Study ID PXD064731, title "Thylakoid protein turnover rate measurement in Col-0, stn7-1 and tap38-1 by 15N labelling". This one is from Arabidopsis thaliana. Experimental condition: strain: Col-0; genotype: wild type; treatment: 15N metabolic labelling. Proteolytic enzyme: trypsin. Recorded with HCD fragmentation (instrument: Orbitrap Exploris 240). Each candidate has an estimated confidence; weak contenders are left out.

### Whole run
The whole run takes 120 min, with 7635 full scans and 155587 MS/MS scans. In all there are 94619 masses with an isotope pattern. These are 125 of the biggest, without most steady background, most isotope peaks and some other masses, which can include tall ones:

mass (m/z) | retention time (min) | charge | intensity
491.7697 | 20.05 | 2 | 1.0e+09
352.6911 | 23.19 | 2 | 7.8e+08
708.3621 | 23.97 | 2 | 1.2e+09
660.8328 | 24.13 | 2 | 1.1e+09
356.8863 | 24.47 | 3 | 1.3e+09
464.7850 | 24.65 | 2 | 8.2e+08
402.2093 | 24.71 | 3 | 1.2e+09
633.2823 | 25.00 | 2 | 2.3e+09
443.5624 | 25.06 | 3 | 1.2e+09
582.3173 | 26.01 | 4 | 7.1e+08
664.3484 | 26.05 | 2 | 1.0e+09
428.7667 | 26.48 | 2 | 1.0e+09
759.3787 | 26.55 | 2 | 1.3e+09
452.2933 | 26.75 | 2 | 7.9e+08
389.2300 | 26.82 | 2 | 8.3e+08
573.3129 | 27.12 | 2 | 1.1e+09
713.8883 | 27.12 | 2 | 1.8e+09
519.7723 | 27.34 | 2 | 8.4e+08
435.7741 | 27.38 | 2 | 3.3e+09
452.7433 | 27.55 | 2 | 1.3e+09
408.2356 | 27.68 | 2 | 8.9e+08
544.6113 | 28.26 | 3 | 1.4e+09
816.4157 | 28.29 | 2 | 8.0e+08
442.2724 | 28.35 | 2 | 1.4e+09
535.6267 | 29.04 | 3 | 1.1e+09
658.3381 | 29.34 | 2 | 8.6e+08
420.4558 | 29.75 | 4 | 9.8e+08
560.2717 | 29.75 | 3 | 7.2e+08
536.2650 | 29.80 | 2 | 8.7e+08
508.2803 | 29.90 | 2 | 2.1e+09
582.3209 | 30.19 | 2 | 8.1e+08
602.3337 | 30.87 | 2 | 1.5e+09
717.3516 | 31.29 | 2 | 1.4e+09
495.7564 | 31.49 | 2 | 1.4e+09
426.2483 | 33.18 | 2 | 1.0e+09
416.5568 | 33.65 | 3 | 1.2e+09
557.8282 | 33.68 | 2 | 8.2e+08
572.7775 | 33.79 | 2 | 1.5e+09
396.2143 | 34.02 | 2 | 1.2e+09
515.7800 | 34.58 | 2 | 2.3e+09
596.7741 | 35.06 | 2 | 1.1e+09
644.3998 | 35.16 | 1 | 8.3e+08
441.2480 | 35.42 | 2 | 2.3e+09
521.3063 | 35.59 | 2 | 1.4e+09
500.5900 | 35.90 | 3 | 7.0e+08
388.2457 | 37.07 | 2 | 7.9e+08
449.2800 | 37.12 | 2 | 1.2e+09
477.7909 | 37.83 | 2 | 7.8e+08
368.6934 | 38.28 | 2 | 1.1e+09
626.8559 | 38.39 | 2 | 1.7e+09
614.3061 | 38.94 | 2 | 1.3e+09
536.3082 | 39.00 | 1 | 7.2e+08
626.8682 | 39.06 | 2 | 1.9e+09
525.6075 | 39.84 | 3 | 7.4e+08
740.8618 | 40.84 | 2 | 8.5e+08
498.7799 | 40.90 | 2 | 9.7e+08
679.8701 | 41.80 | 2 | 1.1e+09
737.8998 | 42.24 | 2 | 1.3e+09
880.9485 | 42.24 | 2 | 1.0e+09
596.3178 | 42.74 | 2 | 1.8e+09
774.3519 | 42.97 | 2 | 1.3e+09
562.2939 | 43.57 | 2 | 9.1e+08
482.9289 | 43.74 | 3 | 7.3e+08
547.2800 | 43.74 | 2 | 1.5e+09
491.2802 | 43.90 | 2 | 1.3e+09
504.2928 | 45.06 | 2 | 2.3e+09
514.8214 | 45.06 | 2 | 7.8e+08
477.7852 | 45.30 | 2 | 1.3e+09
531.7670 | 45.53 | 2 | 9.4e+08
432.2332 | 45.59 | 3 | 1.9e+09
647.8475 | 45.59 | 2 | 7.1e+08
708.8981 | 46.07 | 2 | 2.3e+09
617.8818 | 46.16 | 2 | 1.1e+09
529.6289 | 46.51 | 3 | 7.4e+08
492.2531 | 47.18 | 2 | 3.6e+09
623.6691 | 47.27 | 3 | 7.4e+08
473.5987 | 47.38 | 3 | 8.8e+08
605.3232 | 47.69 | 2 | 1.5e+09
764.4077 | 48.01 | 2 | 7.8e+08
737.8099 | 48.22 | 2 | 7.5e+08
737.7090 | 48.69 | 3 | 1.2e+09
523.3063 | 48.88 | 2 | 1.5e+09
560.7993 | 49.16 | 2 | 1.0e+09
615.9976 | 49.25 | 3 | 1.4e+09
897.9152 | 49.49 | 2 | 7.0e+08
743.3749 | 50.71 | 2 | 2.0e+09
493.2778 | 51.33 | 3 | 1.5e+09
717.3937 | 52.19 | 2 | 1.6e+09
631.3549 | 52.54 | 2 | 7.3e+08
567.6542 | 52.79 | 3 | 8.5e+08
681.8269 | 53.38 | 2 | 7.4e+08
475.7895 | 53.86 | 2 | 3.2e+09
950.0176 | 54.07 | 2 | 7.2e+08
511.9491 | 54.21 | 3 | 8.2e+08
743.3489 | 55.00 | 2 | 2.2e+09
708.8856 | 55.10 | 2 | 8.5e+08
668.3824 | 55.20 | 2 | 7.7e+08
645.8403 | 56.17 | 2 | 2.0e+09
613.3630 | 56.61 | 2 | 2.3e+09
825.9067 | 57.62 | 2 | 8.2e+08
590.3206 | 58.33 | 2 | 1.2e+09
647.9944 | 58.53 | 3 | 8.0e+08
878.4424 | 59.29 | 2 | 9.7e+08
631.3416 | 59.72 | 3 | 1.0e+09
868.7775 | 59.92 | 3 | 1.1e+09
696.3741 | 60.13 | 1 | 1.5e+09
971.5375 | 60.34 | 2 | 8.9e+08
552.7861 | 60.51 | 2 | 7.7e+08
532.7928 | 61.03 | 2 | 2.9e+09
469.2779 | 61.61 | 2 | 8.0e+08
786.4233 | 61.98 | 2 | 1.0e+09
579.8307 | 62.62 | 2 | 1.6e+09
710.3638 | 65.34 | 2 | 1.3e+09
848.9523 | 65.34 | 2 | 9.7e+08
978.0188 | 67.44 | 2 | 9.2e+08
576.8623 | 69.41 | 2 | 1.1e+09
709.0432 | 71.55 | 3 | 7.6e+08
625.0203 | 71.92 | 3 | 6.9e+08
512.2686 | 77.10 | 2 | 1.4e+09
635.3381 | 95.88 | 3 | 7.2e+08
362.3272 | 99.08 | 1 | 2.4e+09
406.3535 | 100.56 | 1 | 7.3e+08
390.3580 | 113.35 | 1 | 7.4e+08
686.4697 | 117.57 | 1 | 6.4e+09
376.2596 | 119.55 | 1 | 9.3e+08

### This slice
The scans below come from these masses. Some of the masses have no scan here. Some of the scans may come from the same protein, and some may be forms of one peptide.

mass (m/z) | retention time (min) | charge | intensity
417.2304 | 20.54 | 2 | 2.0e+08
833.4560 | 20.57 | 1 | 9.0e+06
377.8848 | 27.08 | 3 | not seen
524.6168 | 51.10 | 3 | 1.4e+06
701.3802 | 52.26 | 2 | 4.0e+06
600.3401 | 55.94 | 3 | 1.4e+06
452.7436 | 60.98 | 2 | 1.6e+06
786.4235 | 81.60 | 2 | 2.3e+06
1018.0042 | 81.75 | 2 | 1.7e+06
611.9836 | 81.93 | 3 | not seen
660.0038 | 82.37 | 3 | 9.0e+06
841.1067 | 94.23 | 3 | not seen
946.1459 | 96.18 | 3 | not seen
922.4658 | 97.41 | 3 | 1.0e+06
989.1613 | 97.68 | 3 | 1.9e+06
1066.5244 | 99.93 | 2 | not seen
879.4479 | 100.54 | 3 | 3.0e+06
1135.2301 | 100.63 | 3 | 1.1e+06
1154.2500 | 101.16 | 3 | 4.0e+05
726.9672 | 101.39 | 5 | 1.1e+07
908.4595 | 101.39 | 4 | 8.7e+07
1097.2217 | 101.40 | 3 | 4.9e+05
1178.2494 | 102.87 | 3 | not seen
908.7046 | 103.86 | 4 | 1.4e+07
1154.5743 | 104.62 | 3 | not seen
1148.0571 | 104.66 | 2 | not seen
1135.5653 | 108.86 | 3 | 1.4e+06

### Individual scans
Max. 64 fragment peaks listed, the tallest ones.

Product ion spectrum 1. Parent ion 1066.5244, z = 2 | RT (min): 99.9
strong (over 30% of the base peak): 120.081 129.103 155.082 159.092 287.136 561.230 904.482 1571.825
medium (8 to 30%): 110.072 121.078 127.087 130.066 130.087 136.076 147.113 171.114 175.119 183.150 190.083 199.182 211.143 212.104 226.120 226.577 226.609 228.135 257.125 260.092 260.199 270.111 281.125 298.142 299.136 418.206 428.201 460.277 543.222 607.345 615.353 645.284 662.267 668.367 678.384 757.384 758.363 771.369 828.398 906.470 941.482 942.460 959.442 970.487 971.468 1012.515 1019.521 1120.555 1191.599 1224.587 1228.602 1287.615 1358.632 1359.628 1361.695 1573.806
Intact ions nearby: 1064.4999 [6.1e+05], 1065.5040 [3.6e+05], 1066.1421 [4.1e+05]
Possible sequences:
#1 PGGSFDPLGLATDPEAFAELK | 0.90
Fragment matches:
120.08: imm(F)
127.09: a2
129.10: y1-H2O
130.09: y1-NH3
147.11: y1
155.08: b2
171.11: int(LG)
183.15: int(PL-CO)
211.14: int(PL)
212.10: b3
260.20: y2
281.13: b4-H2O
298.14: int(PEA)
299.14: b4
428.20: b5-H2O
460.28: y4
543.22: b6-H2O
561.23: b6
607.35: y5
678.38: y6
771.37: b8
828.40: b9
904.48: y8
941.48: b10
1012.52: b11
1019.52: y9
1120.56: y10
1191.60: y11
1228.60: b13
1361.70: y13
1571.83: y15

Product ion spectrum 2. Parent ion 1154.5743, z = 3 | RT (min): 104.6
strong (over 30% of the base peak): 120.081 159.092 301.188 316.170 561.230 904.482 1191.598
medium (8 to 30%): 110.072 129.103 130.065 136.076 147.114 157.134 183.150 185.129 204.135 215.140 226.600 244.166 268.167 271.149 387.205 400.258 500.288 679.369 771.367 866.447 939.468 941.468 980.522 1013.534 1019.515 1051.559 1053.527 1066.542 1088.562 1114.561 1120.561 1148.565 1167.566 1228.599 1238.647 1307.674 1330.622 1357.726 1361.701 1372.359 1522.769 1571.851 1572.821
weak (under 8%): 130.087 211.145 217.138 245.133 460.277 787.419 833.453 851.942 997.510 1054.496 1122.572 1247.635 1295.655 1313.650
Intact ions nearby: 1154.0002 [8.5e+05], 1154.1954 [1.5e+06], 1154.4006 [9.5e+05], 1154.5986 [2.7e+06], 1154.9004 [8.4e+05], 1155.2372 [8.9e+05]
Compared with scan 1, the neutral mass is about 1329.67 Da heavier. Recurring here: scan 1's y1, y4, y8, y9, y10, y11, y13 and y15.
Possible sequences:
#1 GDGPLGEAEDLLYPGGSFDPLGLATDPEAFAELK | 0.90
Fragment matches:
120.08: imm(F)
129.10: y1-H2O
130.09: y1-NH3
136.08: imm(Y)
147.11: y1
268.17: int(GPL)
460.28: y4
904.48: y8
1019.52: y9
1054.50: b11
1066.54: y21(2+)
1120.56: y10
1148.57: precursor-H2O(3+)
1167.57: b12
1191.60: y11
1330.62: b13
1361.70: y13
1571.85: y15

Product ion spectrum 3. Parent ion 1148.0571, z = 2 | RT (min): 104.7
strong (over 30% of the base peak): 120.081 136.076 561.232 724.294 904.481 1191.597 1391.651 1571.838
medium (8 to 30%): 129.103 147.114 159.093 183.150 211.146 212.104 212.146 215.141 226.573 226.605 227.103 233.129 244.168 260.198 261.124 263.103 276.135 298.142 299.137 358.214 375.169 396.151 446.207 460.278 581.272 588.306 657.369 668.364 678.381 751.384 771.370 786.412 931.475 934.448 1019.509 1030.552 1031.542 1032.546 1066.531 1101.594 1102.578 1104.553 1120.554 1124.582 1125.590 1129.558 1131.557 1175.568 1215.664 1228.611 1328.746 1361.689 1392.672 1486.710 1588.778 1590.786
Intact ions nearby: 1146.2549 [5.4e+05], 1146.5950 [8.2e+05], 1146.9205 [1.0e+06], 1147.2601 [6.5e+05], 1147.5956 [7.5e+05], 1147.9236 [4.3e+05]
Compared with scan 1, this peptide measures about 163.07 Da heavier. Shared peaks include scan 1's y4, y6, y8, y9, y10, y11, y13 and y15. Shifted by that mass: that scan's b3 to 375.17 (b4 here), b6 to 724.29 (b7 here), b8 to 934.45 (b9 here), b10 to 1104.55 (b11 here), b11 to 1175.57 (b12 here).
Possible sequences:
#1 YPGGSFDPLGLATDPEAFAELK | 0.99
Fragment matches:
120.08: imm(F)
129.10: y1-H2O
136.08: imm(Y)
147.11: y1
183.15: int(PL-CO)
211.15: int(PL)
212.10: int(PGG)
227.10: int(PE)
233.13: a2
260.20: y2
261.12: b2
263.10: int(FD)
298.14: int(PEA)
299.14: int(PGGS)
375.17: b4
446.21: int(PGGSF)
460.28: y4
561.23: int(PGGSFD)
678.38: y6
724.29: b7
786.41: y15(2+)
904.48: y8
934.45: b9
1019.51: y9
1066.53: y21(2+)
1104.55: b11
1120.55: y10
1175.57: b12
1191.60: y11
1361.69: y13
1391.65: b14
1571.84: y15

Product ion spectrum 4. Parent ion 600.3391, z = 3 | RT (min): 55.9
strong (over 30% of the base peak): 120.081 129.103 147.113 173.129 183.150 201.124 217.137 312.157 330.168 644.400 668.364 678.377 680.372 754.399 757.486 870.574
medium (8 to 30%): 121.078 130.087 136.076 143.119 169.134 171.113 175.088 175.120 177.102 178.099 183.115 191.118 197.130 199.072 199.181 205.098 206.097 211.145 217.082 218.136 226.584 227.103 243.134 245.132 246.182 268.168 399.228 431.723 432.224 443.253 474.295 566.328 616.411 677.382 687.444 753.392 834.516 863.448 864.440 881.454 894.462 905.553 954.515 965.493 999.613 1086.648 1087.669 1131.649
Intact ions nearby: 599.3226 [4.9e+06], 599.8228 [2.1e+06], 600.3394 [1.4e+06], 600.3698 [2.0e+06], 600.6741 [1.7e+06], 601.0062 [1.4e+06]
Possible sequences:
#1 PLGLATDPEAFAELKVK | 0.99
Fragment matches:
120.08: imm(F)
129.10: y1-H2O
130.09: y1-NH3
147.11: y1
183.15: a2
211.15: b2
246.18: y2
268.17: b3
566.33: y10(2+)
616.41: y5
668.36: b7
687.44: y6
834.52: y7
894.46: b9
905.55: y8
965.49: b10
1131.65: y10

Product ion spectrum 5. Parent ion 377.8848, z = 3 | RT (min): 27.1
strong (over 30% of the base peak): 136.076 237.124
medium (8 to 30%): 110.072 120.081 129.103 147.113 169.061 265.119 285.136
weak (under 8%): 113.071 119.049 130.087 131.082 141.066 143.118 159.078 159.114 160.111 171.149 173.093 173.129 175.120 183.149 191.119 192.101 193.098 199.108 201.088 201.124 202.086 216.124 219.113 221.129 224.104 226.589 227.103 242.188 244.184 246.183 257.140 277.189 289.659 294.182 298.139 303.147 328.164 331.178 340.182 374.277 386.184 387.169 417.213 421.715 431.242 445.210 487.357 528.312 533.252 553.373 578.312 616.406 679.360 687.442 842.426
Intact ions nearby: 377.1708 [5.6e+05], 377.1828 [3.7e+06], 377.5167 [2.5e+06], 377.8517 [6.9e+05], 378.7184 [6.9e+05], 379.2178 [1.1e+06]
Compared with scan 4, this peptide measures about 667.36 Da lighter. The peaks in common include that scan's y1, y2, y5 and y6. Shifted by that mass: that scan's b9 to 227.10 (b2 here).
Possible sequences:
#1 PEAFAELKVK | 0.90
Fragment matches:
120.08: imm(F)
129.10: y1-H2O
130.09: y1-NH3
147.11: y1
199.11: a2
227.10: b2
244.18: y4(2+)
246.18: y2
298.14: b3
374.28: y3
417.21: a4
445.21: b4
487.36: y4
616.41: y5
687.44: y6

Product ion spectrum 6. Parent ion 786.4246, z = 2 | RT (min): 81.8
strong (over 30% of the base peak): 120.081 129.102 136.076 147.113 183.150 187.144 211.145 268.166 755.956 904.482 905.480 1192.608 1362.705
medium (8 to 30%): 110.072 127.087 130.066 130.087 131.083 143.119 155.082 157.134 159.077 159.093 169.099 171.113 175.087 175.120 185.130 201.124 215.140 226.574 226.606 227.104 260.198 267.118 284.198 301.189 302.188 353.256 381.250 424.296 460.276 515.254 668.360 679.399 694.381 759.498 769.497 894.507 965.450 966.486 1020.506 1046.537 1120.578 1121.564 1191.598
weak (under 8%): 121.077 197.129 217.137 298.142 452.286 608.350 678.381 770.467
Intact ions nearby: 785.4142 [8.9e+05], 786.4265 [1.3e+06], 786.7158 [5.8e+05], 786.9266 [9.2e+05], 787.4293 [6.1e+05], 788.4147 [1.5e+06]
Compared with scan 4, the neutral mass is about 227.16 Da lighter. The peaks in common include scan 4's b2, b3, b7 and y1. Moved by the same mass: scan 4's y6 to 460.28 (y4 here), y8 to 678.38 (y6 here), y10 to 904.48 (y8 here).
Possible sequences:
#1 PLGLATDPEAFAELK | 0.99
Fragment matches:
120.08: imm(F)
129.10: y1-H2O
130.09: y1-NH3
147.11: y1
183.15: a2
211.15: b2
260.20: y2
268.17: b3
284.20: int(LGL)
298.14: int(PEA)
353.26: a4
381.25: b4
424.30: a5
452.29: b5
460.28: y4
668.36: b7
678.38: y6
904.48: y8
1191.60: y11

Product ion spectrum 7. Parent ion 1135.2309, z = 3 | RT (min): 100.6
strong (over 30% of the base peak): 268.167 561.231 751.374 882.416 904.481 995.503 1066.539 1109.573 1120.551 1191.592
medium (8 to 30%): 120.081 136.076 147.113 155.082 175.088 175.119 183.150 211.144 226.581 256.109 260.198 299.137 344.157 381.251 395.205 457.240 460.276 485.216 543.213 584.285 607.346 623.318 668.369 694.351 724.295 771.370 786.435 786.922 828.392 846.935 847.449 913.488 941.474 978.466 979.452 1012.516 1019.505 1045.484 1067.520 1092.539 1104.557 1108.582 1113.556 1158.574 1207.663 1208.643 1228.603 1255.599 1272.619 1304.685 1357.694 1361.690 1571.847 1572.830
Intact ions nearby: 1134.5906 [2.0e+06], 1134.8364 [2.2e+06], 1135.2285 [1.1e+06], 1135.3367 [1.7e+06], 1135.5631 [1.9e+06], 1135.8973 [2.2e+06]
Relative to scan 3, the neutral mass is about 1108.57 Da heavier. Recurring here: that scan's y4, y8, y9, y10, y11, y13, y15 and y21(2+).
Possible sequences:
#1 NGPLGEAEDLLYPGGSFDPLGLATDPEAFAELK | 0.90
Fragment matches:
120.08: imm(F)
136.08: imm(Y)
147.11: y1
260.20: y2
268.17: int(GPL)
299.14: int(PGGS)
381.25: int(PLGL)
395.21: y7-H2O(2+)
460.28: y4
561.23: int(PGGSFD)
607.35: y5
786.44: y15(2+)
904.48: y8
978.47: b10-H2O
979.45: b10-NH3
1019.51: y9
1066.54: y21(2+)
1092.54: b11-NH3
1120.55: y10
1191.59: y11
1255.60: b12-NH3
1272.62: b12
1304.69: y12
1361.69: y13
1571.85: y15

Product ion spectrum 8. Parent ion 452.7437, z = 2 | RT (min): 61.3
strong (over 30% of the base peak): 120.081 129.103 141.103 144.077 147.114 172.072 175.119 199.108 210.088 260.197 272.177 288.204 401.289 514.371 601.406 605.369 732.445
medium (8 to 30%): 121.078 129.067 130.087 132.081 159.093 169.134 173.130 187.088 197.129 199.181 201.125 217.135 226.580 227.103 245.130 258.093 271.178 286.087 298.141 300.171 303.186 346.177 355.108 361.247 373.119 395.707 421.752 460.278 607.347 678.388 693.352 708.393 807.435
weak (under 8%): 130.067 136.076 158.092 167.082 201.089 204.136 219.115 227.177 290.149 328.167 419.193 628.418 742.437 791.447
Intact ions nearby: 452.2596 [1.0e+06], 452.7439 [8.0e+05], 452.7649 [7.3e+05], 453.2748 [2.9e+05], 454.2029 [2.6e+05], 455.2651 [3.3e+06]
Compared with scan 5, the neutral mass is about 227.16 Da lighter. Shared peaks include that scan's b2, b3 and y1. Shifted by that mass: that scan's y4 to 260.20 (y2 here), y6 to 460.28 (y4 here).
Possible sequences:
#1 PEAFAELK | 0.99
Fragment matches:
120.08: imm(F)
129.10: y1-H2O
130.09: y1-NH3
147.11: y1
199.11: a2
227.10: b2
260.20: y2
290.15: int(AFA)
298.14: b3
395.71: y7-NH3(2+)
419.19: int(EAFA)
460.28: y4
607.35: y5
678.39: y6
807.44: y7

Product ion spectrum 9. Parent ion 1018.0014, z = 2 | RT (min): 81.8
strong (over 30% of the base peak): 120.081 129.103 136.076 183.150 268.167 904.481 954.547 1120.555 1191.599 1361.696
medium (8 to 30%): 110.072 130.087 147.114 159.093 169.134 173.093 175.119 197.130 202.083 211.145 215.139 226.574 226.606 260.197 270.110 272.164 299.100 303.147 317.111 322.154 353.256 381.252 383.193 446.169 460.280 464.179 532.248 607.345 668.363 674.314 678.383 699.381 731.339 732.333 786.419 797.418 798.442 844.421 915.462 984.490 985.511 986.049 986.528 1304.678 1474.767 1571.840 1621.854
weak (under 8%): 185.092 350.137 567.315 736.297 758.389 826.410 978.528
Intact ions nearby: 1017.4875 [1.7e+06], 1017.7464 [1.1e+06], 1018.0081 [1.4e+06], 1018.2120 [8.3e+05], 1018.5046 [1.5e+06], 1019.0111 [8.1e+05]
Relative to scan 1, the neutral mass is about 97.05 Da lighter. The peaks in common include that scan's y4, y5, y6, y8, y10, y11, y13 and y15. Shifted by that mass: that scan's b6 to 464.18 (b5 here), b8 to 674.31 (b7 here), b9 to 731.34 (b8 here), b10 to 844.42 (b9 here), b11 to 915.46 (b10 here).
Possible sequences:
#1 GGSFDPLGLATDPEAFAELK | 0.90
#2 GGSDFPLGLATDPEAFAELK | 0.10
Fragment matches (first sequence):
120.08: imm(F)
129.10: y1-H2O
130.09: y1-NH3
147.11: y1
173.09: int(AT)
183.15: int(PL-CO)
202.08: b3
211.15: int(PL)
260.20: y2
268.17: int(PLG)
350.14: int(SFD)
381.25: int(PLGL)
383.19: int(DPLG)
446.17: b5-H2O
460.28: y4
464.18: b5
607.35: y5
674.31: b7
678.38: y6
731.34: b8
786.42: y15(2+)
826.41: b9-H2O
844.42: b9
904.48: y8
915.46: b10
1120.56: y10
1191.60: y11
1304.68: y12
1361.70: y13
1474.77: y14
1571.84: y15

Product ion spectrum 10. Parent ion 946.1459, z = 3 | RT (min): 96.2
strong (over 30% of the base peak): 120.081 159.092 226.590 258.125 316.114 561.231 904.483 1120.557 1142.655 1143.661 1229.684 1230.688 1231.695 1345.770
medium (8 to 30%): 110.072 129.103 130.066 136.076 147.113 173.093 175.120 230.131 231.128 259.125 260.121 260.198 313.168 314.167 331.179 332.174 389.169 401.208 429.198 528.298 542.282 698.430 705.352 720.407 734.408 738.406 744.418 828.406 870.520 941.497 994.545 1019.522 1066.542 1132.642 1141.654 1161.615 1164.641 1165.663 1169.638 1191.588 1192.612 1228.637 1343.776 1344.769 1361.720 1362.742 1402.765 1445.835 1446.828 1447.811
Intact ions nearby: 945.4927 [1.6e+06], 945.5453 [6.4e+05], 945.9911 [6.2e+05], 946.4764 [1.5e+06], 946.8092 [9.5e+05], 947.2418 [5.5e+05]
Relative to scan 3, the neutral mass is about 541.32 Da heavier. Recurring here: scan 3's y1, y2, y8, y9, y10, y11 and y21(2+).
Possible sequences:
#1 AEDLLYPGGSFDPLGLATDPEAFAELK | 0.90
Fragment matches:
120.08: imm(F)
129.10: y1-H2O
136.08: imm(Y)
147.11: y1
173.09: a2
260.20: y2
316.11: b3
331.18: y6-NH3(2+)
401.21: a4
429.20: b4
542.28: b5
561.23: int(PGGSFD)
705.35: b6
904.48: y8
1019.52: y9
1066.54: y21(2+)
1120.56: y10
1191.59: y11
1361.72: y13

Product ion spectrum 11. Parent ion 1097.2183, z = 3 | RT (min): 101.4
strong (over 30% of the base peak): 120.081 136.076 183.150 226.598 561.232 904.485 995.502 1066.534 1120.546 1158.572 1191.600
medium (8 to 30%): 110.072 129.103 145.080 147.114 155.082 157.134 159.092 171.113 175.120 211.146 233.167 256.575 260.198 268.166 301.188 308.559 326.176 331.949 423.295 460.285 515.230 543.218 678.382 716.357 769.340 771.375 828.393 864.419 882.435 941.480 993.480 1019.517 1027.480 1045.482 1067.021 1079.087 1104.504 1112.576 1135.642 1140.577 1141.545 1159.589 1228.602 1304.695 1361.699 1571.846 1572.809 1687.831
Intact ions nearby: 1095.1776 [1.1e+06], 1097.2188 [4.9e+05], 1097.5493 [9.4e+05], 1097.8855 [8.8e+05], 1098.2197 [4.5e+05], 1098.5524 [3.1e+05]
Against scan 7, the neutral mass is about 114.04 Da lighter. The peaks in common include scan 7's y8, y9, y10, y11, y12, y13, y15 and y21(2+). Shifted by that mass: scan 7's b12 to 1158.57 (b11 here).
Possible sequences:
#1 GPLGEAEDLLYPGGSFDPLGLATDPEAFAELK | 0.99
Fragment matches:
120.08: imm(F)
129.10: y1-H2O
136.08: imm(Y)
147.11: y1
155.08: b2
171.11: int(LG)
183.15: int(PL-CO)
211.15: int(PL)
260.20: y2
268.17: b3
460.29: y4
561.23: int(PGGSFD)
678.38: y6
769.34: b8
864.42: b9-H2O
882.44: b9
904.49: y8
995.50: b10
1019.52: y9
1066.53: y21(2+)
1120.55: y10
1140.58: b11-H2O
1158.57: b11
1191.60: y11
1304.70: y12
1361.70: y13
1571.85: y15

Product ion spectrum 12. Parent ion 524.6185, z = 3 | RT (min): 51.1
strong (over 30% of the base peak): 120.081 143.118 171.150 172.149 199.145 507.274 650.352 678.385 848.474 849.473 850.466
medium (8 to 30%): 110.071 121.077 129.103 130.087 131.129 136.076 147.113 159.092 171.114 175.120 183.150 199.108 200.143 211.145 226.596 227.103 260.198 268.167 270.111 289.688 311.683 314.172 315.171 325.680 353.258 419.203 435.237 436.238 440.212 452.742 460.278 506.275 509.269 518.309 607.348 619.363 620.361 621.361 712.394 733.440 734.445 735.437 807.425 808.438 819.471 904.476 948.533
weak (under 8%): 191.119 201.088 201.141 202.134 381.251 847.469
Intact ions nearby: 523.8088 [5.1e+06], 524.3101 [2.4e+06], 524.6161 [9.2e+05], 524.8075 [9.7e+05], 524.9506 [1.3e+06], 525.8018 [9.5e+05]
The same neutral mass as scan 6, at another charge, but 31 min earlier. Shared peaks include scan 6's b2, b3, b4, y1, y2, y4, y6 and y8.
Possible sequences:
#1 PLGLATDPEAFAELK | 0.99
Fragment matches:
120.08: imm(F)
129.10: y1-H2O
130.09: y1-NH3
147.11: y1
183.15: a2
211.15: b2
260.20: y2
268.17: b3
314.17: int(AEL)
353.26: a4
381.25: b4
452.74: y8(2+)
460.28: y4
607.35: y5
650.35: b7-H2O
678.39: y6
807.43: y7
904.48: y8

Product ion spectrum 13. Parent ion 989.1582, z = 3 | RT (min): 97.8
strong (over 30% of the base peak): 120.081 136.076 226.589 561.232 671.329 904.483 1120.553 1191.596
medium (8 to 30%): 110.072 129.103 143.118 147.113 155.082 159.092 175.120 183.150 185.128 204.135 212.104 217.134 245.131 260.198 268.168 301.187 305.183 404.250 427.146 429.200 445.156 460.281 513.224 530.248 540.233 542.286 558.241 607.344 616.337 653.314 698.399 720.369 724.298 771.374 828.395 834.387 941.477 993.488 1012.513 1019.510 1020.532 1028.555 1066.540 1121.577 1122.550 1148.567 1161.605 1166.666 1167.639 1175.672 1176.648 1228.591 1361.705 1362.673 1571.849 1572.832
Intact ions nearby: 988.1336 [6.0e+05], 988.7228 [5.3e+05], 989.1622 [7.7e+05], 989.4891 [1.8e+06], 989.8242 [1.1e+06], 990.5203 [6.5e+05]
Compared with scan 10, the neutral mass is about 129.04 Da heavier. The peaks in common include scan 10's y1, y2, y8, y9, y10, y11, y13 and y21(2+). Moved by the same mass: scan 10's b3 to 445.16 (b4 here), b4 to 558.24 (b5 here), b5 to 671.33 (b6 here), b6 to 834.39 (b7 here).
Possible sequences:
#1 EAEDLLYPGGSFDPLGLATDPEAFAELK | 0.99
Fragment matches:
120.08: imm(F)
129.10: y1-H2O
136.08: imm(Y)
147.11: y1
155.08: int(PG)
185.13: int(LA)
212.10: int(PGG)
260.20: y2
268.17: int(PLG)
427.15: b4-H2O
429.20: int(AEDL)
445.16: b4
460.28: y4
530.25: a5
540.23: b5-H2O
558.24: b5
561.23: int(PGGSFD)
607.34: y5
653.31: b6-H2O
671.33: b6
834.39: b7
904.48: y8
1019.51: y9
1066.54: y21(2+)
1120.55: y10
1191.60: y11
1361.71: y13
1571.85: y15

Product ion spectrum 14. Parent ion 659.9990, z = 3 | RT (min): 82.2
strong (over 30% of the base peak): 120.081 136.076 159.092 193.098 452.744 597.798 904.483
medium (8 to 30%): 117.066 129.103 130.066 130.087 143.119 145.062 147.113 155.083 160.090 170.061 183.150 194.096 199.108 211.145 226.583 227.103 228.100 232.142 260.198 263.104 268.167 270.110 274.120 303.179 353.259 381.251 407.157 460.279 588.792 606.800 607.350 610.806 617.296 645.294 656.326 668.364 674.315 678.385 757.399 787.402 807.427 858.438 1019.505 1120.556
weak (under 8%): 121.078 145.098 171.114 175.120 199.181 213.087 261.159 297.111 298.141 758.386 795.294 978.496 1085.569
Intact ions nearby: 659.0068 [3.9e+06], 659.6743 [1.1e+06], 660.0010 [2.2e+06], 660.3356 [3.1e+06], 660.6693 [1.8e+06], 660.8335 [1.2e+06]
Compared with scan 9, the neutral mass is about 57.01 Da lighter. The peaks in common include scan 9's y1, y2, y4, y5, y6, y8 and y10. Moved by the same mass: scan 9's b5 to 407.16 (b4 here), b7 to 617.30 (b6 here), b8 to 674.32 (b7 here), b9 to 787.40 (b8 here), b10 to 858.44 (b9 here).
Possible sequences:
#1 GSFDPLGLATDPEAFAELK | 0.99
Fragment matches:
117.07: a2
120.08: imm(F)
129.10: y1-H2O
130.09: y1-NH3
145.06: b2
147.11: y1
260.20: y2
268.17: int(PLG)
274.12: b3-H2O
298.14: int(PEA)
381.25: int(PLGL)
407.16: b4
452.74: y8(2+)
460.28: y4
607.35: y5
617.30: b6
645.29: int(PEAFAE)
674.32: b7
678.39: y6
787.40: b8
807.43: y7
858.44: b9
904.48: y8
1019.51: y9
1120.56: y10

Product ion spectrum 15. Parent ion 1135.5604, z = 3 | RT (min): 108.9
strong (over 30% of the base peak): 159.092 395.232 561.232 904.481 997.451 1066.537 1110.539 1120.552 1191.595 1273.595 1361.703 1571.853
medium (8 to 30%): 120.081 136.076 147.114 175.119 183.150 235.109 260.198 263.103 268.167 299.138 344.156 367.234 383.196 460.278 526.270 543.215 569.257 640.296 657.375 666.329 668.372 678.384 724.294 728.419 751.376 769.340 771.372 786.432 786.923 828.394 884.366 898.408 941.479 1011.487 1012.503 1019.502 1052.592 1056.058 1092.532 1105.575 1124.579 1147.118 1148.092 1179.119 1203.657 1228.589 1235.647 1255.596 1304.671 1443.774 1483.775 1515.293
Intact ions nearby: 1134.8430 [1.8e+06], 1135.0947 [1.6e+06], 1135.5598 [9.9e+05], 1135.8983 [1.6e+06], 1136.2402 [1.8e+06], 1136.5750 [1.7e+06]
Against scan 2, the neutral mass is about 57.04 Da lighter. Shared peaks include that scan's y4, y8, y9, y10, y11, y13, y15 and y21(2+). Moved by the same mass: scan 2's b11 to 997.45 (b10 here), b12 to 1110.54 (b11 here), b13 to 1273.60 (b12 here).
Possible sequences:
#1 DGPLGEAEDLLYPGGSFDPLGLATDPEAFAELK | 0.99
Fragment matches:
120.08: imm(F)
136.08: imm(Y)
147.11: y1
235.11: int(SF)
260.20: y2
263.10: int(FD)
268.17: int(GPL)
299.14: int(PGGS)
383.20: b4
460.28: y4
561.23: int(PGGSFD)
569.26: b6
640.30: b7
678.38: y6
769.34: b8
786.43: y15(2+)
884.37: b9
904.48: y8
997.45: b10
1019.50: y9
1066.54: y21(2+)
1092.53: b11-H2O
1110.54: b11
1120.55: y10
1191.60: y11
1255.60: b12-H2O
1273.60: b12
1304.67: y12
1361.70: y13
1571.85: y15

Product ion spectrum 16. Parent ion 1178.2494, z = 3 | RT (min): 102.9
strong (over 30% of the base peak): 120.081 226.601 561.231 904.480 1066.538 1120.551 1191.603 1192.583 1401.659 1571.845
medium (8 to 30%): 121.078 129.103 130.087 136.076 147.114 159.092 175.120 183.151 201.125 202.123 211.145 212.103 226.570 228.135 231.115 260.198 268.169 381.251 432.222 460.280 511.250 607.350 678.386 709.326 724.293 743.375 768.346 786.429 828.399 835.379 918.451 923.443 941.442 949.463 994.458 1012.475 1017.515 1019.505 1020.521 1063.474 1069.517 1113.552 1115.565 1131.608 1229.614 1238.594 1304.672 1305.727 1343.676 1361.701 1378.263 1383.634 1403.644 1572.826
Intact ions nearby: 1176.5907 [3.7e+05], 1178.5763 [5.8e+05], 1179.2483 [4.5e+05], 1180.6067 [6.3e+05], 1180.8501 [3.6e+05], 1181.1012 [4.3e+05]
Against scan 2, the neutral mass is about 71.03 Da heavier. Recurring here: scan 2's y4, y8, y9, y10, y11, y13, y15 and y21(2+). Moved by the same mass: that scan's b12 to 1238.59 (b13 here), b13 to 1401.66 (b14 here).
Possible sequences:
#1 AGDGPLGEAEDLLYPGGSFDPLGLATDPEAFAELK | 0.90
Fragment matches:
120.08: imm(F)
129.10: y1-H2O
130.09: y1-NH3
136.08: imm(Y)
147.11: y1
183.15: int(PL-CO)
211.15: int(PL)
212.10: int(PGG)
260.20: y2
268.17: int(GPL)
381.25: int(PLGL)
460.28: y4
511.25: b6
561.23: int(PGGSFD)
607.35: y5
678.39: y6
768.35: b9
786.43: y15(2+)
904.48: y8
1019.51: y9
1066.54: y21(2+)
1120.55: y10
1191.60: y11
1238.59: b13
1304.67: y12
1343.68: y13-H2O
1361.70: y13
1383.63: b14-H2O
1401.66: b14
1571.85: y15

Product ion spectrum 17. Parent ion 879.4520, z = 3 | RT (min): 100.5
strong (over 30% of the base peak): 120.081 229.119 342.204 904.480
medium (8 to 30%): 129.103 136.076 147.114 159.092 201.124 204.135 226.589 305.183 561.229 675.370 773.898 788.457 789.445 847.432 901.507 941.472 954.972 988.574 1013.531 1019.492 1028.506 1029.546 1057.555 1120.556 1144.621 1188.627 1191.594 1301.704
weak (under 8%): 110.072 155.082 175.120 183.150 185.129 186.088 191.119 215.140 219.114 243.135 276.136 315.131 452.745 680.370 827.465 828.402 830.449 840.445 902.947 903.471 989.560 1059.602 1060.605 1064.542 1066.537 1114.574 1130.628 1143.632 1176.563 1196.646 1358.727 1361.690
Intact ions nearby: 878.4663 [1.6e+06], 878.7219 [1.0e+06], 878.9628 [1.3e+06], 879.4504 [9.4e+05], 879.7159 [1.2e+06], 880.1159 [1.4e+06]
Against scan 10, the neutral mass is about 200.08 Da lighter. Recurring here: scan 10's y1, y8, y10, y11 and y21(2+). Moved by the same mass: scan 10's b4 to 229.12 (b2 here), b5 to 342.20 (b3 here).
Possible sequences:
#1 DLLYPGGSFDPLGLATDPEAFAELK | 0.90
Fragment matches:
120.08: imm(F)
129.10: y1-H2O
136.08: imm(Y)
147.11: y1
155.08: int(PG)
185.13: int(LA)
191.12: int(AF-CO)
201.12: a2
215.14: int(EL-CO)
219.11: int(AF)
229.12: b2
243.14: int(EL)
342.20: b3
452.75: y8(2+)
561.23: int(PGGSFD)
904.48: y8
1066.54: y21(2+)
1120.56: y10
1191.59: y11
1361.69: y13

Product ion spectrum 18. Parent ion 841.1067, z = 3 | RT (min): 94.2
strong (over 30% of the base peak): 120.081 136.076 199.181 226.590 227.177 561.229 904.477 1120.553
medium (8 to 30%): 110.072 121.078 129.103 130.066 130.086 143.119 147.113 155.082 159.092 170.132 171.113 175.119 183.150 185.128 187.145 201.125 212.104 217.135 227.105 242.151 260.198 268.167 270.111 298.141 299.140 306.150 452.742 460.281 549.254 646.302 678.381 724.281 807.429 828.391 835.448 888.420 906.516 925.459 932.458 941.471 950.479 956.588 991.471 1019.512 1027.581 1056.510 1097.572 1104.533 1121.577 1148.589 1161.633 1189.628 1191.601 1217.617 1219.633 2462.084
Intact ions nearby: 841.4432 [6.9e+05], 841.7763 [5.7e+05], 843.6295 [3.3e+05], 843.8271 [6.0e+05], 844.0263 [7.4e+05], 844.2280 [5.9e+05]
Relative to scan 17, this peptide measures about 115.04 Da lighter. Shared peaks include that scan's y1, y8, y8(2+), y10 and y11.
Possible sequences:
#1 LLYPGGSFDPLGLATDPEAFAELK | 0.99
Fragment matches:
120.08: imm(F)
129.10: y1-H2O
130.09: y1-NH3
136.08: imm(Y)
143.12: int(LG-CO)
147.11: y1
155.08: int(PG)
171.11: int(LG)
185.13: int(LA)
199.18: a2
212.10: int(PGG)
227.11: int(PE)
227.18: b2
242.15: int(GLA)
260.20: y2
268.17: int(PLG)
298.14: int(PEA)
452.74: y8(2+)
460.28: y4
561.23: int(PGGSFD)
678.38: y6
807.43: y7
835.45: b8
904.48: y8
932.46: b9-H2O
950.48: b9
1019.51: y9
1120.55: y10
1189.63: a12
1191.60: y11
1217.62: b12

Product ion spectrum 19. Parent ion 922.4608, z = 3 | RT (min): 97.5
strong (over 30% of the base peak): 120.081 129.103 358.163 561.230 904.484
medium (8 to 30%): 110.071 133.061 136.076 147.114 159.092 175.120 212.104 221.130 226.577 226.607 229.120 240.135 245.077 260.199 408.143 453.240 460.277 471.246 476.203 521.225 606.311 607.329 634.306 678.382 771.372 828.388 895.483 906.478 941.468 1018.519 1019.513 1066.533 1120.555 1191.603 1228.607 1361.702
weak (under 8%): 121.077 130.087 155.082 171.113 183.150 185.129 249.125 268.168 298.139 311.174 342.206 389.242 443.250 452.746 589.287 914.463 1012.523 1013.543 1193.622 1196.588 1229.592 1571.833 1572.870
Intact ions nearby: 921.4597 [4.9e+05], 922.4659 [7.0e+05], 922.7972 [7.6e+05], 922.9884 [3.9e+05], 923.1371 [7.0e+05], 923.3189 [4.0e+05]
Compared with scan 10, the neutral mass is about 71.06 Da lighter. The peaks in common include scan 10's y1, y2, y8, y9, y10, y11, y13 and y21(2+). Shifted by that mass: scan 10's b6 to 634.31 (b5 here).
Possible sequences:
#1 EDLLYPGGSFDPLGLATDPEAFAELK | 0.99
Fragment matches:
120.08: imm(F)
129.10: y1-H2O
130.09: y1-NH3
136.08: imm(Y)
147.11: y1
155.08: int(PG)
171.11: int(LG)
185.13: int(LA)
212.10: int(PGG)
229.12: int(DL)
245.08: b2
260.20: y2
268.17: int(PLG)
298.14: int(PEA)
342.21: int(DLL)
358.16: b3
389.24: y3
443.25: y4-NH3
452.75: y8(2+)
453.24: b4-H2O
460.28: y4
471.25: b4
561.23: int(PGGSFD)
634.31: b5
678.38: y6
904.48: y8
1019.51: y9
1066.53: y21(2+)
1120.56: y10
1191.60: y11
1361.70: y13
1571.83: y15

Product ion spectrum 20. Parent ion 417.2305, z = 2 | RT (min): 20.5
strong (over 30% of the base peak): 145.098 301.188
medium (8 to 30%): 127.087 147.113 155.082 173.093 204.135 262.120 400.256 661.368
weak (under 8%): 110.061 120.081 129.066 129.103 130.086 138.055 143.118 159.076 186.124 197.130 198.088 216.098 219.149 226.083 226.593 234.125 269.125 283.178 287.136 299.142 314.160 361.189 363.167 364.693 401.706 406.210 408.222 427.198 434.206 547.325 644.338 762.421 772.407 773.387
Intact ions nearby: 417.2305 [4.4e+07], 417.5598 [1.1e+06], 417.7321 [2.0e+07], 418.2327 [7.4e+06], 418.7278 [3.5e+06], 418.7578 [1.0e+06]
Possible sequences:
#1 ATNFVPGK | 0.99
Fragment matches:
120.08: imm(F)
129.10: y1-H2O
130.09: y1-NH3
145.10: a2
147.11: y1
155.08: b2-H2O
173.09: b2
186.12: y2-H2O
197.13: int(VP)
198.09: int(TN-H2O)
204.14: y2
216.10: int(TN)
234.13: int(NF-CO)
262.12: int(NF)
269.13: b3-H2O
283.18: y3-H2O
287.14: b3
301.19: y3
361.19: int(NFV)
363.17: int(TNF)
400.26: y4
406.21: a4
408.22: precursor-H2O(2+)
434.21: b4
547.33: y5
644.34: y6-NH3
661.37: y6
762.42: y7

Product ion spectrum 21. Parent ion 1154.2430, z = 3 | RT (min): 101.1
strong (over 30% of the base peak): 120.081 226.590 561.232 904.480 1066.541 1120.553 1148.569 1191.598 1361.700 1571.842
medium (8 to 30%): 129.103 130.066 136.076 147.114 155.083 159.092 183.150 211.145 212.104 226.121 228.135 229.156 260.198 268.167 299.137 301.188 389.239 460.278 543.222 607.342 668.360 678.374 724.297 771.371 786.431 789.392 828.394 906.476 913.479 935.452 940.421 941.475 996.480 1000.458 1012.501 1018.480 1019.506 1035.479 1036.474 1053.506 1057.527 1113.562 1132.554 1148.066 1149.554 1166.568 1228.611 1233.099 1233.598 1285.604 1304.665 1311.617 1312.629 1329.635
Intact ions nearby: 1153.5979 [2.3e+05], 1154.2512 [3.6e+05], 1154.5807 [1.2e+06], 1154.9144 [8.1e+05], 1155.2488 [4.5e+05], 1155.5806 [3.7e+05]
Against scan 7, this peptide measures about 57.04 Da heavier. Recurring here: that scan's y9, y10, y11, y12, y13, y15, y15(2+) and y21(2+). Shifted by that mass: that scan's b12 to 1329.64 (b13 here).
Possible sequences:
#1 GNGPLGEAEDLLYPGGSFDPLGLATDPEAFAELK | 0.90
Fragment matches:
120.08: imm(F)
129.10: y1-H2O
136.08: imm(Y)
147.11: y1
155.08: int(GP)
183.15: int(PL-CO)
211.15: int(PL)
212.10: int(PGG)
260.20: y2
268.17: int(GPL)
299.14: int(PGGS)
389.24: y3
460.28: y4
561.23: int(PGGSFD)
607.34: y5
678.37: y6
786.43: y15(2+)
904.48: y8
1019.51: y9
1035.48: b11-H2O
1036.47: b11-NH3
1053.51: b11
1057.53: y21-H2O(2+)
1066.54: y21(2+)
1120.55: y10
1148.07: y22(2+)
1148.57: precursor-NH3(3+)
1149.55: b12-NH3
1166.57: b12
1191.60: y11
1304.67: y12
1311.62: b13-H2O
1312.63: b13-NH3
1329.64: b13
1361.70: y13
1571.84: y15

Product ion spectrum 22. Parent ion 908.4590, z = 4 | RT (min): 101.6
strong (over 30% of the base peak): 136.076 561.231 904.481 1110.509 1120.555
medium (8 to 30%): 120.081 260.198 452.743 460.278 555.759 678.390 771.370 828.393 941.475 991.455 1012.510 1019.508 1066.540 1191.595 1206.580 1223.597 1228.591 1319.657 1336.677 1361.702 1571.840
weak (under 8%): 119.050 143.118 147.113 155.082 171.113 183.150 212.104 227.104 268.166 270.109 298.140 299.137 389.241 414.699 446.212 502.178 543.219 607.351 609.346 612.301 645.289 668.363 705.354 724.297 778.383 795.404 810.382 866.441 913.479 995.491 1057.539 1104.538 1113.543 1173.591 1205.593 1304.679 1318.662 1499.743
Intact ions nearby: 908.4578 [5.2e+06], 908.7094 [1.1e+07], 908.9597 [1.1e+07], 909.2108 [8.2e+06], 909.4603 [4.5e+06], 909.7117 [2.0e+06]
Relative to scan 21, this peptide measures about 170.10 Da heavier. The peaks in common include scan 21's y8, y9, y10, y11, y12, y13, y15 and y21(2+). Moved by the same mass: that scan's b11 to 1223.60 (b13 here), b12 to 1336.68 (b14 here), b13 to 1499.74 (b15 here).
Possible sequences:
#1 VAGNGPLGEAEDLLYPGGSFDPLGLATDPEAFAELK | 0.99
Fragment matches:
120.08: imm(F)
136.08: imm(Y)
143.12: a2
147.11: y1
155.08: int(GP)
171.11: b2
212.10: int(PGG)
227.10: int(PE)
260.20: y2
268.17: int(GPL)
298.14: int(PEA)
299.14: int(PGGS)
389.24: y3
452.74: y8(2+)
460.28: y4
561.23: int(PGGSFD)
607.35: y5
645.29: int(PEAFAE)
678.39: y6
778.38: b9-NH3
795.40: b9
866.44: b10
904.48: y8
995.49: b11
1019.51: y9
1057.54: y21-H2O(2+)
1066.54: y21(2+)
1110.51: b12
1120.56: y10
1173.59: y11-H2O
1191.60: y11
1205.59: b13-H2O
1206.58: b13-NH3
1223.60: b13
1304.68: y12
1318.66: y25(2+)
1319.66: b14-NH3
1336.68: b14
1361.70: y13
1499.74: b15
1571.84: y15

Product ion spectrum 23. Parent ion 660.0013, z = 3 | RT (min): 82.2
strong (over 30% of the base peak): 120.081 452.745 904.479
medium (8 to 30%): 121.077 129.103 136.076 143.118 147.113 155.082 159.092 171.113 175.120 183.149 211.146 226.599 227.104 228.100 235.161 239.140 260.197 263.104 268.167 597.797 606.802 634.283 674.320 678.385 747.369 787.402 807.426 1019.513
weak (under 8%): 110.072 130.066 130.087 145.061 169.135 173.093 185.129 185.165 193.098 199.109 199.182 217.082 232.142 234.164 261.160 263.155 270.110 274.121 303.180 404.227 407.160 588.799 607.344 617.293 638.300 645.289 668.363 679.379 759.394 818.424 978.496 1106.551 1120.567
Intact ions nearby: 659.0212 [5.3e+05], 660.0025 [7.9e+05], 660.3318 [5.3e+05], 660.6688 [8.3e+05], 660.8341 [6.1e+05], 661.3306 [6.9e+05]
Same precursor as scan 14 and at about the same time. The peaks in common include scan 14's y2, y5, y6, y7, y8, y8(2+), y9 and y10.
Possible sequences:
#1 GSFDPLGLATDPEAFAELK | 0.99
Fragment matches:
120.08: imm(F)
129.10: y1-H2O
130.09: y1-NH3
143.12: int(LG-CO)
145.06: b2
147.11: y1
155.08: int(AT-H2O)
171.11: int(LG)
173.09: int(AT)
183.15: int(PL-CO)
185.13: int(LA)
199.11: int(PE-CO)
211.15: int(PL)
217.08: int(TD)
227.10: int(PE)
260.20: y2
263.10: int(FD)
268.17: int(PLG)
274.12: b3-H2O
407.16: b4
452.75: y8(2+)
607.34: y5
617.29: b6
645.29: int(PEAFAE)
674.32: b7
678.39: y6
787.40: b8
807.43: y7
904.48: y8
1019.51: y9
1120.57: y10

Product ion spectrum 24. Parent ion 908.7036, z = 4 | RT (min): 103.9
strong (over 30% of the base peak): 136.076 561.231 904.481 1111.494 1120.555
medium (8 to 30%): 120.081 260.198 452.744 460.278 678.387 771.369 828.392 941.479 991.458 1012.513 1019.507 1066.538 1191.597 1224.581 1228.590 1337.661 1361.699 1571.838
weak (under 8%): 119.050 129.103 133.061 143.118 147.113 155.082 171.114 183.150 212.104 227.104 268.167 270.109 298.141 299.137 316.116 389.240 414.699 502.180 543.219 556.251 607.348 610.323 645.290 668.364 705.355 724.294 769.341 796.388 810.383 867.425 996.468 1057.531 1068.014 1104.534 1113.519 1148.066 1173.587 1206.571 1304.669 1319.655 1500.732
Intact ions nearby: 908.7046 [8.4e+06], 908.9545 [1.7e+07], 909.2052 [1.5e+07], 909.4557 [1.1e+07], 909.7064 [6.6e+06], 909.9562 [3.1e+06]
Relative to scan 16, the neutral mass is about 99.06 Da heavier. Recurring here: that scan's y8, y9, y10, y11, y12, y13, y15 and y21(2+). Shifted by that mass: that scan's b6 to 610.32 (b7 here), b13 to 1337.66 (b14 here), b14 to 1500.73 (b15 here).
Possible sequences:
#1 VAGDGPLGEAEDLLYPGGSFDPLGLATDPEAFAELK | 0.99
Fragment matches:
120.08: imm(F)
129.10: y1-H2O
136.08: imm(Y)
143.12: a2
147.11: y1
155.08: int(GP)
171.11: b2
212.10: int(PGG)
227.10: int(PE)
260.20: y2
268.17: int(GPL)
270.11: int(DGP)
298.14: int(PEA)
299.14: int(PGGS)
316.12: int(AED)
389.24: y3
452.74: y8(2+)
460.28: y4
561.23: int(PGGSFD)
607.35: y5
610.32: b7
645.29: int(PEAFAE)
678.39: y6
796.39: b9
867.43: b10
904.48: y8
996.47: b11
1019.51: y9
1057.53: y21-H2O(2+)
1066.54: y21(2+)
1111.49: b12
1120.56: y10
1148.07: y22(2+)
1173.59: y11-H2O
1191.60: y11
1206.57: b13-H2O
1224.58: b13
1304.67: y12
1319.66: b14-H2O
1337.66: b14
1361.70: y13
1500.73: b15
1571.84: y15

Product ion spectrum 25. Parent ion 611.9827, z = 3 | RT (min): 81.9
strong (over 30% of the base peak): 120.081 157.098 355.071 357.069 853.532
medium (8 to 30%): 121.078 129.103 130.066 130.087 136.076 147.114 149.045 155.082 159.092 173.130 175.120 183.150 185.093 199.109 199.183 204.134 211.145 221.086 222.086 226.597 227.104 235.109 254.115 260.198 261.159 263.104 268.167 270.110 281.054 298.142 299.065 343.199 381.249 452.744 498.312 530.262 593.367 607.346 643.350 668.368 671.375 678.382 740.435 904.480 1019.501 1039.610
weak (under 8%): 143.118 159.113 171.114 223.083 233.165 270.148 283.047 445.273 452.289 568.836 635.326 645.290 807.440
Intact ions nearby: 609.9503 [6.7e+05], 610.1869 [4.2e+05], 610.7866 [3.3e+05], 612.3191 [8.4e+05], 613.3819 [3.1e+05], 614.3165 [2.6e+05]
Against scan 14, this peptide measures about 144.05 Da lighter. The peaks in common include scan 14's y1, y2, y5, y6, y8, y8(2+) and y9. Shifted by that mass: scan 14's b4 to 263.10 (b2 here), b7 to 530.26 (b5 here), b8 to 643.35 (b6 here).
Possible sequences:
#1 FDPLGLATDPEAFAELK | 0.99
Fragment matches:
120.08: imm(F)
129.10: y1-H2O
130.09: y1-NH3
147.11: y1
235.11: a2
260.20: y2
263.10: b2
268.17: int(PLG)
298.14: int(PEA)
343.20: int(GLAT)
381.25: int(PLGL)
452.29: int(PLGLA)
452.74: y8(2+)
530.26: b5
607.35: y5
643.35: b6
645.29: int(PEAFAE)
678.38: y6
904.48: y8
1019.50: y9

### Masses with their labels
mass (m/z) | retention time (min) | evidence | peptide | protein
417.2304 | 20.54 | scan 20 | ATNFVPGK | LHCB1.1 (or a close relative)
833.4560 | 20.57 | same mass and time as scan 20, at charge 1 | ATNFVPGK | LHCB1.1 (or a close relative)
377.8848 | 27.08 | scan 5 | PEAFAELKVK | LHCB1.1 (or a close relative)
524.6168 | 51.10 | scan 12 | PLGLATDPEAFAELK | LHCB1.1 (or a close relative)
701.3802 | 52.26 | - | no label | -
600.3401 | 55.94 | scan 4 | PLGLATDPEAFAELKVK | LHCB1.1 (or a close relative)
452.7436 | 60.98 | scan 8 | PEAFAELK | LHCB1.1 (or a close relative)
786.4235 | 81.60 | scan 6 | PLGLATDPEAFAELK | LHCB1.1 (or a close relative)
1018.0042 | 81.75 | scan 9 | GGSFDPLGLATDPEAFAELK | LHCB1.1 (or a close relative)
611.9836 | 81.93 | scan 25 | FDPLGLATDPEAFAELK | LHCB1.1 (or a close relative)
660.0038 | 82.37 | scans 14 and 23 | GSFDPLGLATDPEAFAELK | LHCB1.1 (or a close relative)
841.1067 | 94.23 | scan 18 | LLYPGGSFDPLGLATDPEAFAELK | LHCB1.1 (or a close relative)
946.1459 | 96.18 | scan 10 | AEDLLYPGGSFDPLGLATDPEAFAELK | LHCB1.1 (or a close relative)
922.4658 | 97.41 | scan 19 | EDLLYPGGSFDPLGLATDPEAFAELK | LHCB1.1 (or a close relative)
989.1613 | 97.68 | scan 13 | EAEDLLYPGGSFDPLGLATDPEAFAELK | LHCB1.1 (or a close relative)
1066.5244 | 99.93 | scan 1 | PGGSFDPLGLATDPEAFAELK | LHCB1.1 (or a close relative)
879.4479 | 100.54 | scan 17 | DLLYPGGSFDPLGLATDPEAFAELK | LHCB1.1 (or a close relative)
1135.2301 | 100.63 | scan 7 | NGPLGEAEDLLYPGGSFDPLGLATDPEAFAELK | LHCB1.1 (or a close relative)
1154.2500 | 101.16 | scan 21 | GNGPLGEAEDLLYPGGSFDPLGLATDPEAFAELK | LHCB1.1 (or a close relative)
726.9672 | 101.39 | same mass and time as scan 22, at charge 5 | VAGNGPLGEAEDLLYPGGSFDPLGLATDPEAFAELK | LHCB1.1 (or a close relative)
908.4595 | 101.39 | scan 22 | VAGNGPLGEAEDLLYPGGSFDPLGLATDPEAFAELK | LHCB1.1 (or a close relative)
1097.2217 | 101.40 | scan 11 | GPLGEAEDLLYPGGSFDPLGLATDPEAFAELK | LHCB1.1 (or a close relative)
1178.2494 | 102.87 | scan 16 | AGDGPLGEAEDLLYPGGSFDPLGLATDPEAFAELK | LHCB1.1 (or a close relative)
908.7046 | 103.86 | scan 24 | VAGDGPLGEAEDLLYPGGSFDPLGLATDPEAFAELK | LHCB1.1 (or a close relative)
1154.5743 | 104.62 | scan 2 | GDGPLGEAEDLLYPGGSFDPLGLATDPEAFAELK | LHCB1.1 (or a close relative)
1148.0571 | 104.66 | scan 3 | YPGGSFDPLGLATDPEAFAELK | LHCB1.1 (or a close relative)
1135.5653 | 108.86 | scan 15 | DGPLGEAEDLLYPGGSFDPLGLATDPEAFAELK | LHCB1.1 (or a close relative)

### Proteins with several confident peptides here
- Scans 1, 2, 3, 4, 5, 6, 7, 8, 9, 10, 11, 12, 13, 14, 15, 16, 17, 18, 19, 20, 21, 22, 23, 24 and 25: 23 peptides of Chlorophyll a-b binding protein 2, chloroplastic (LHCB1.1, P0CJ48). These scans cover residues 177-214 and 260-267 of its 267 residues. Each could also come from a close relative.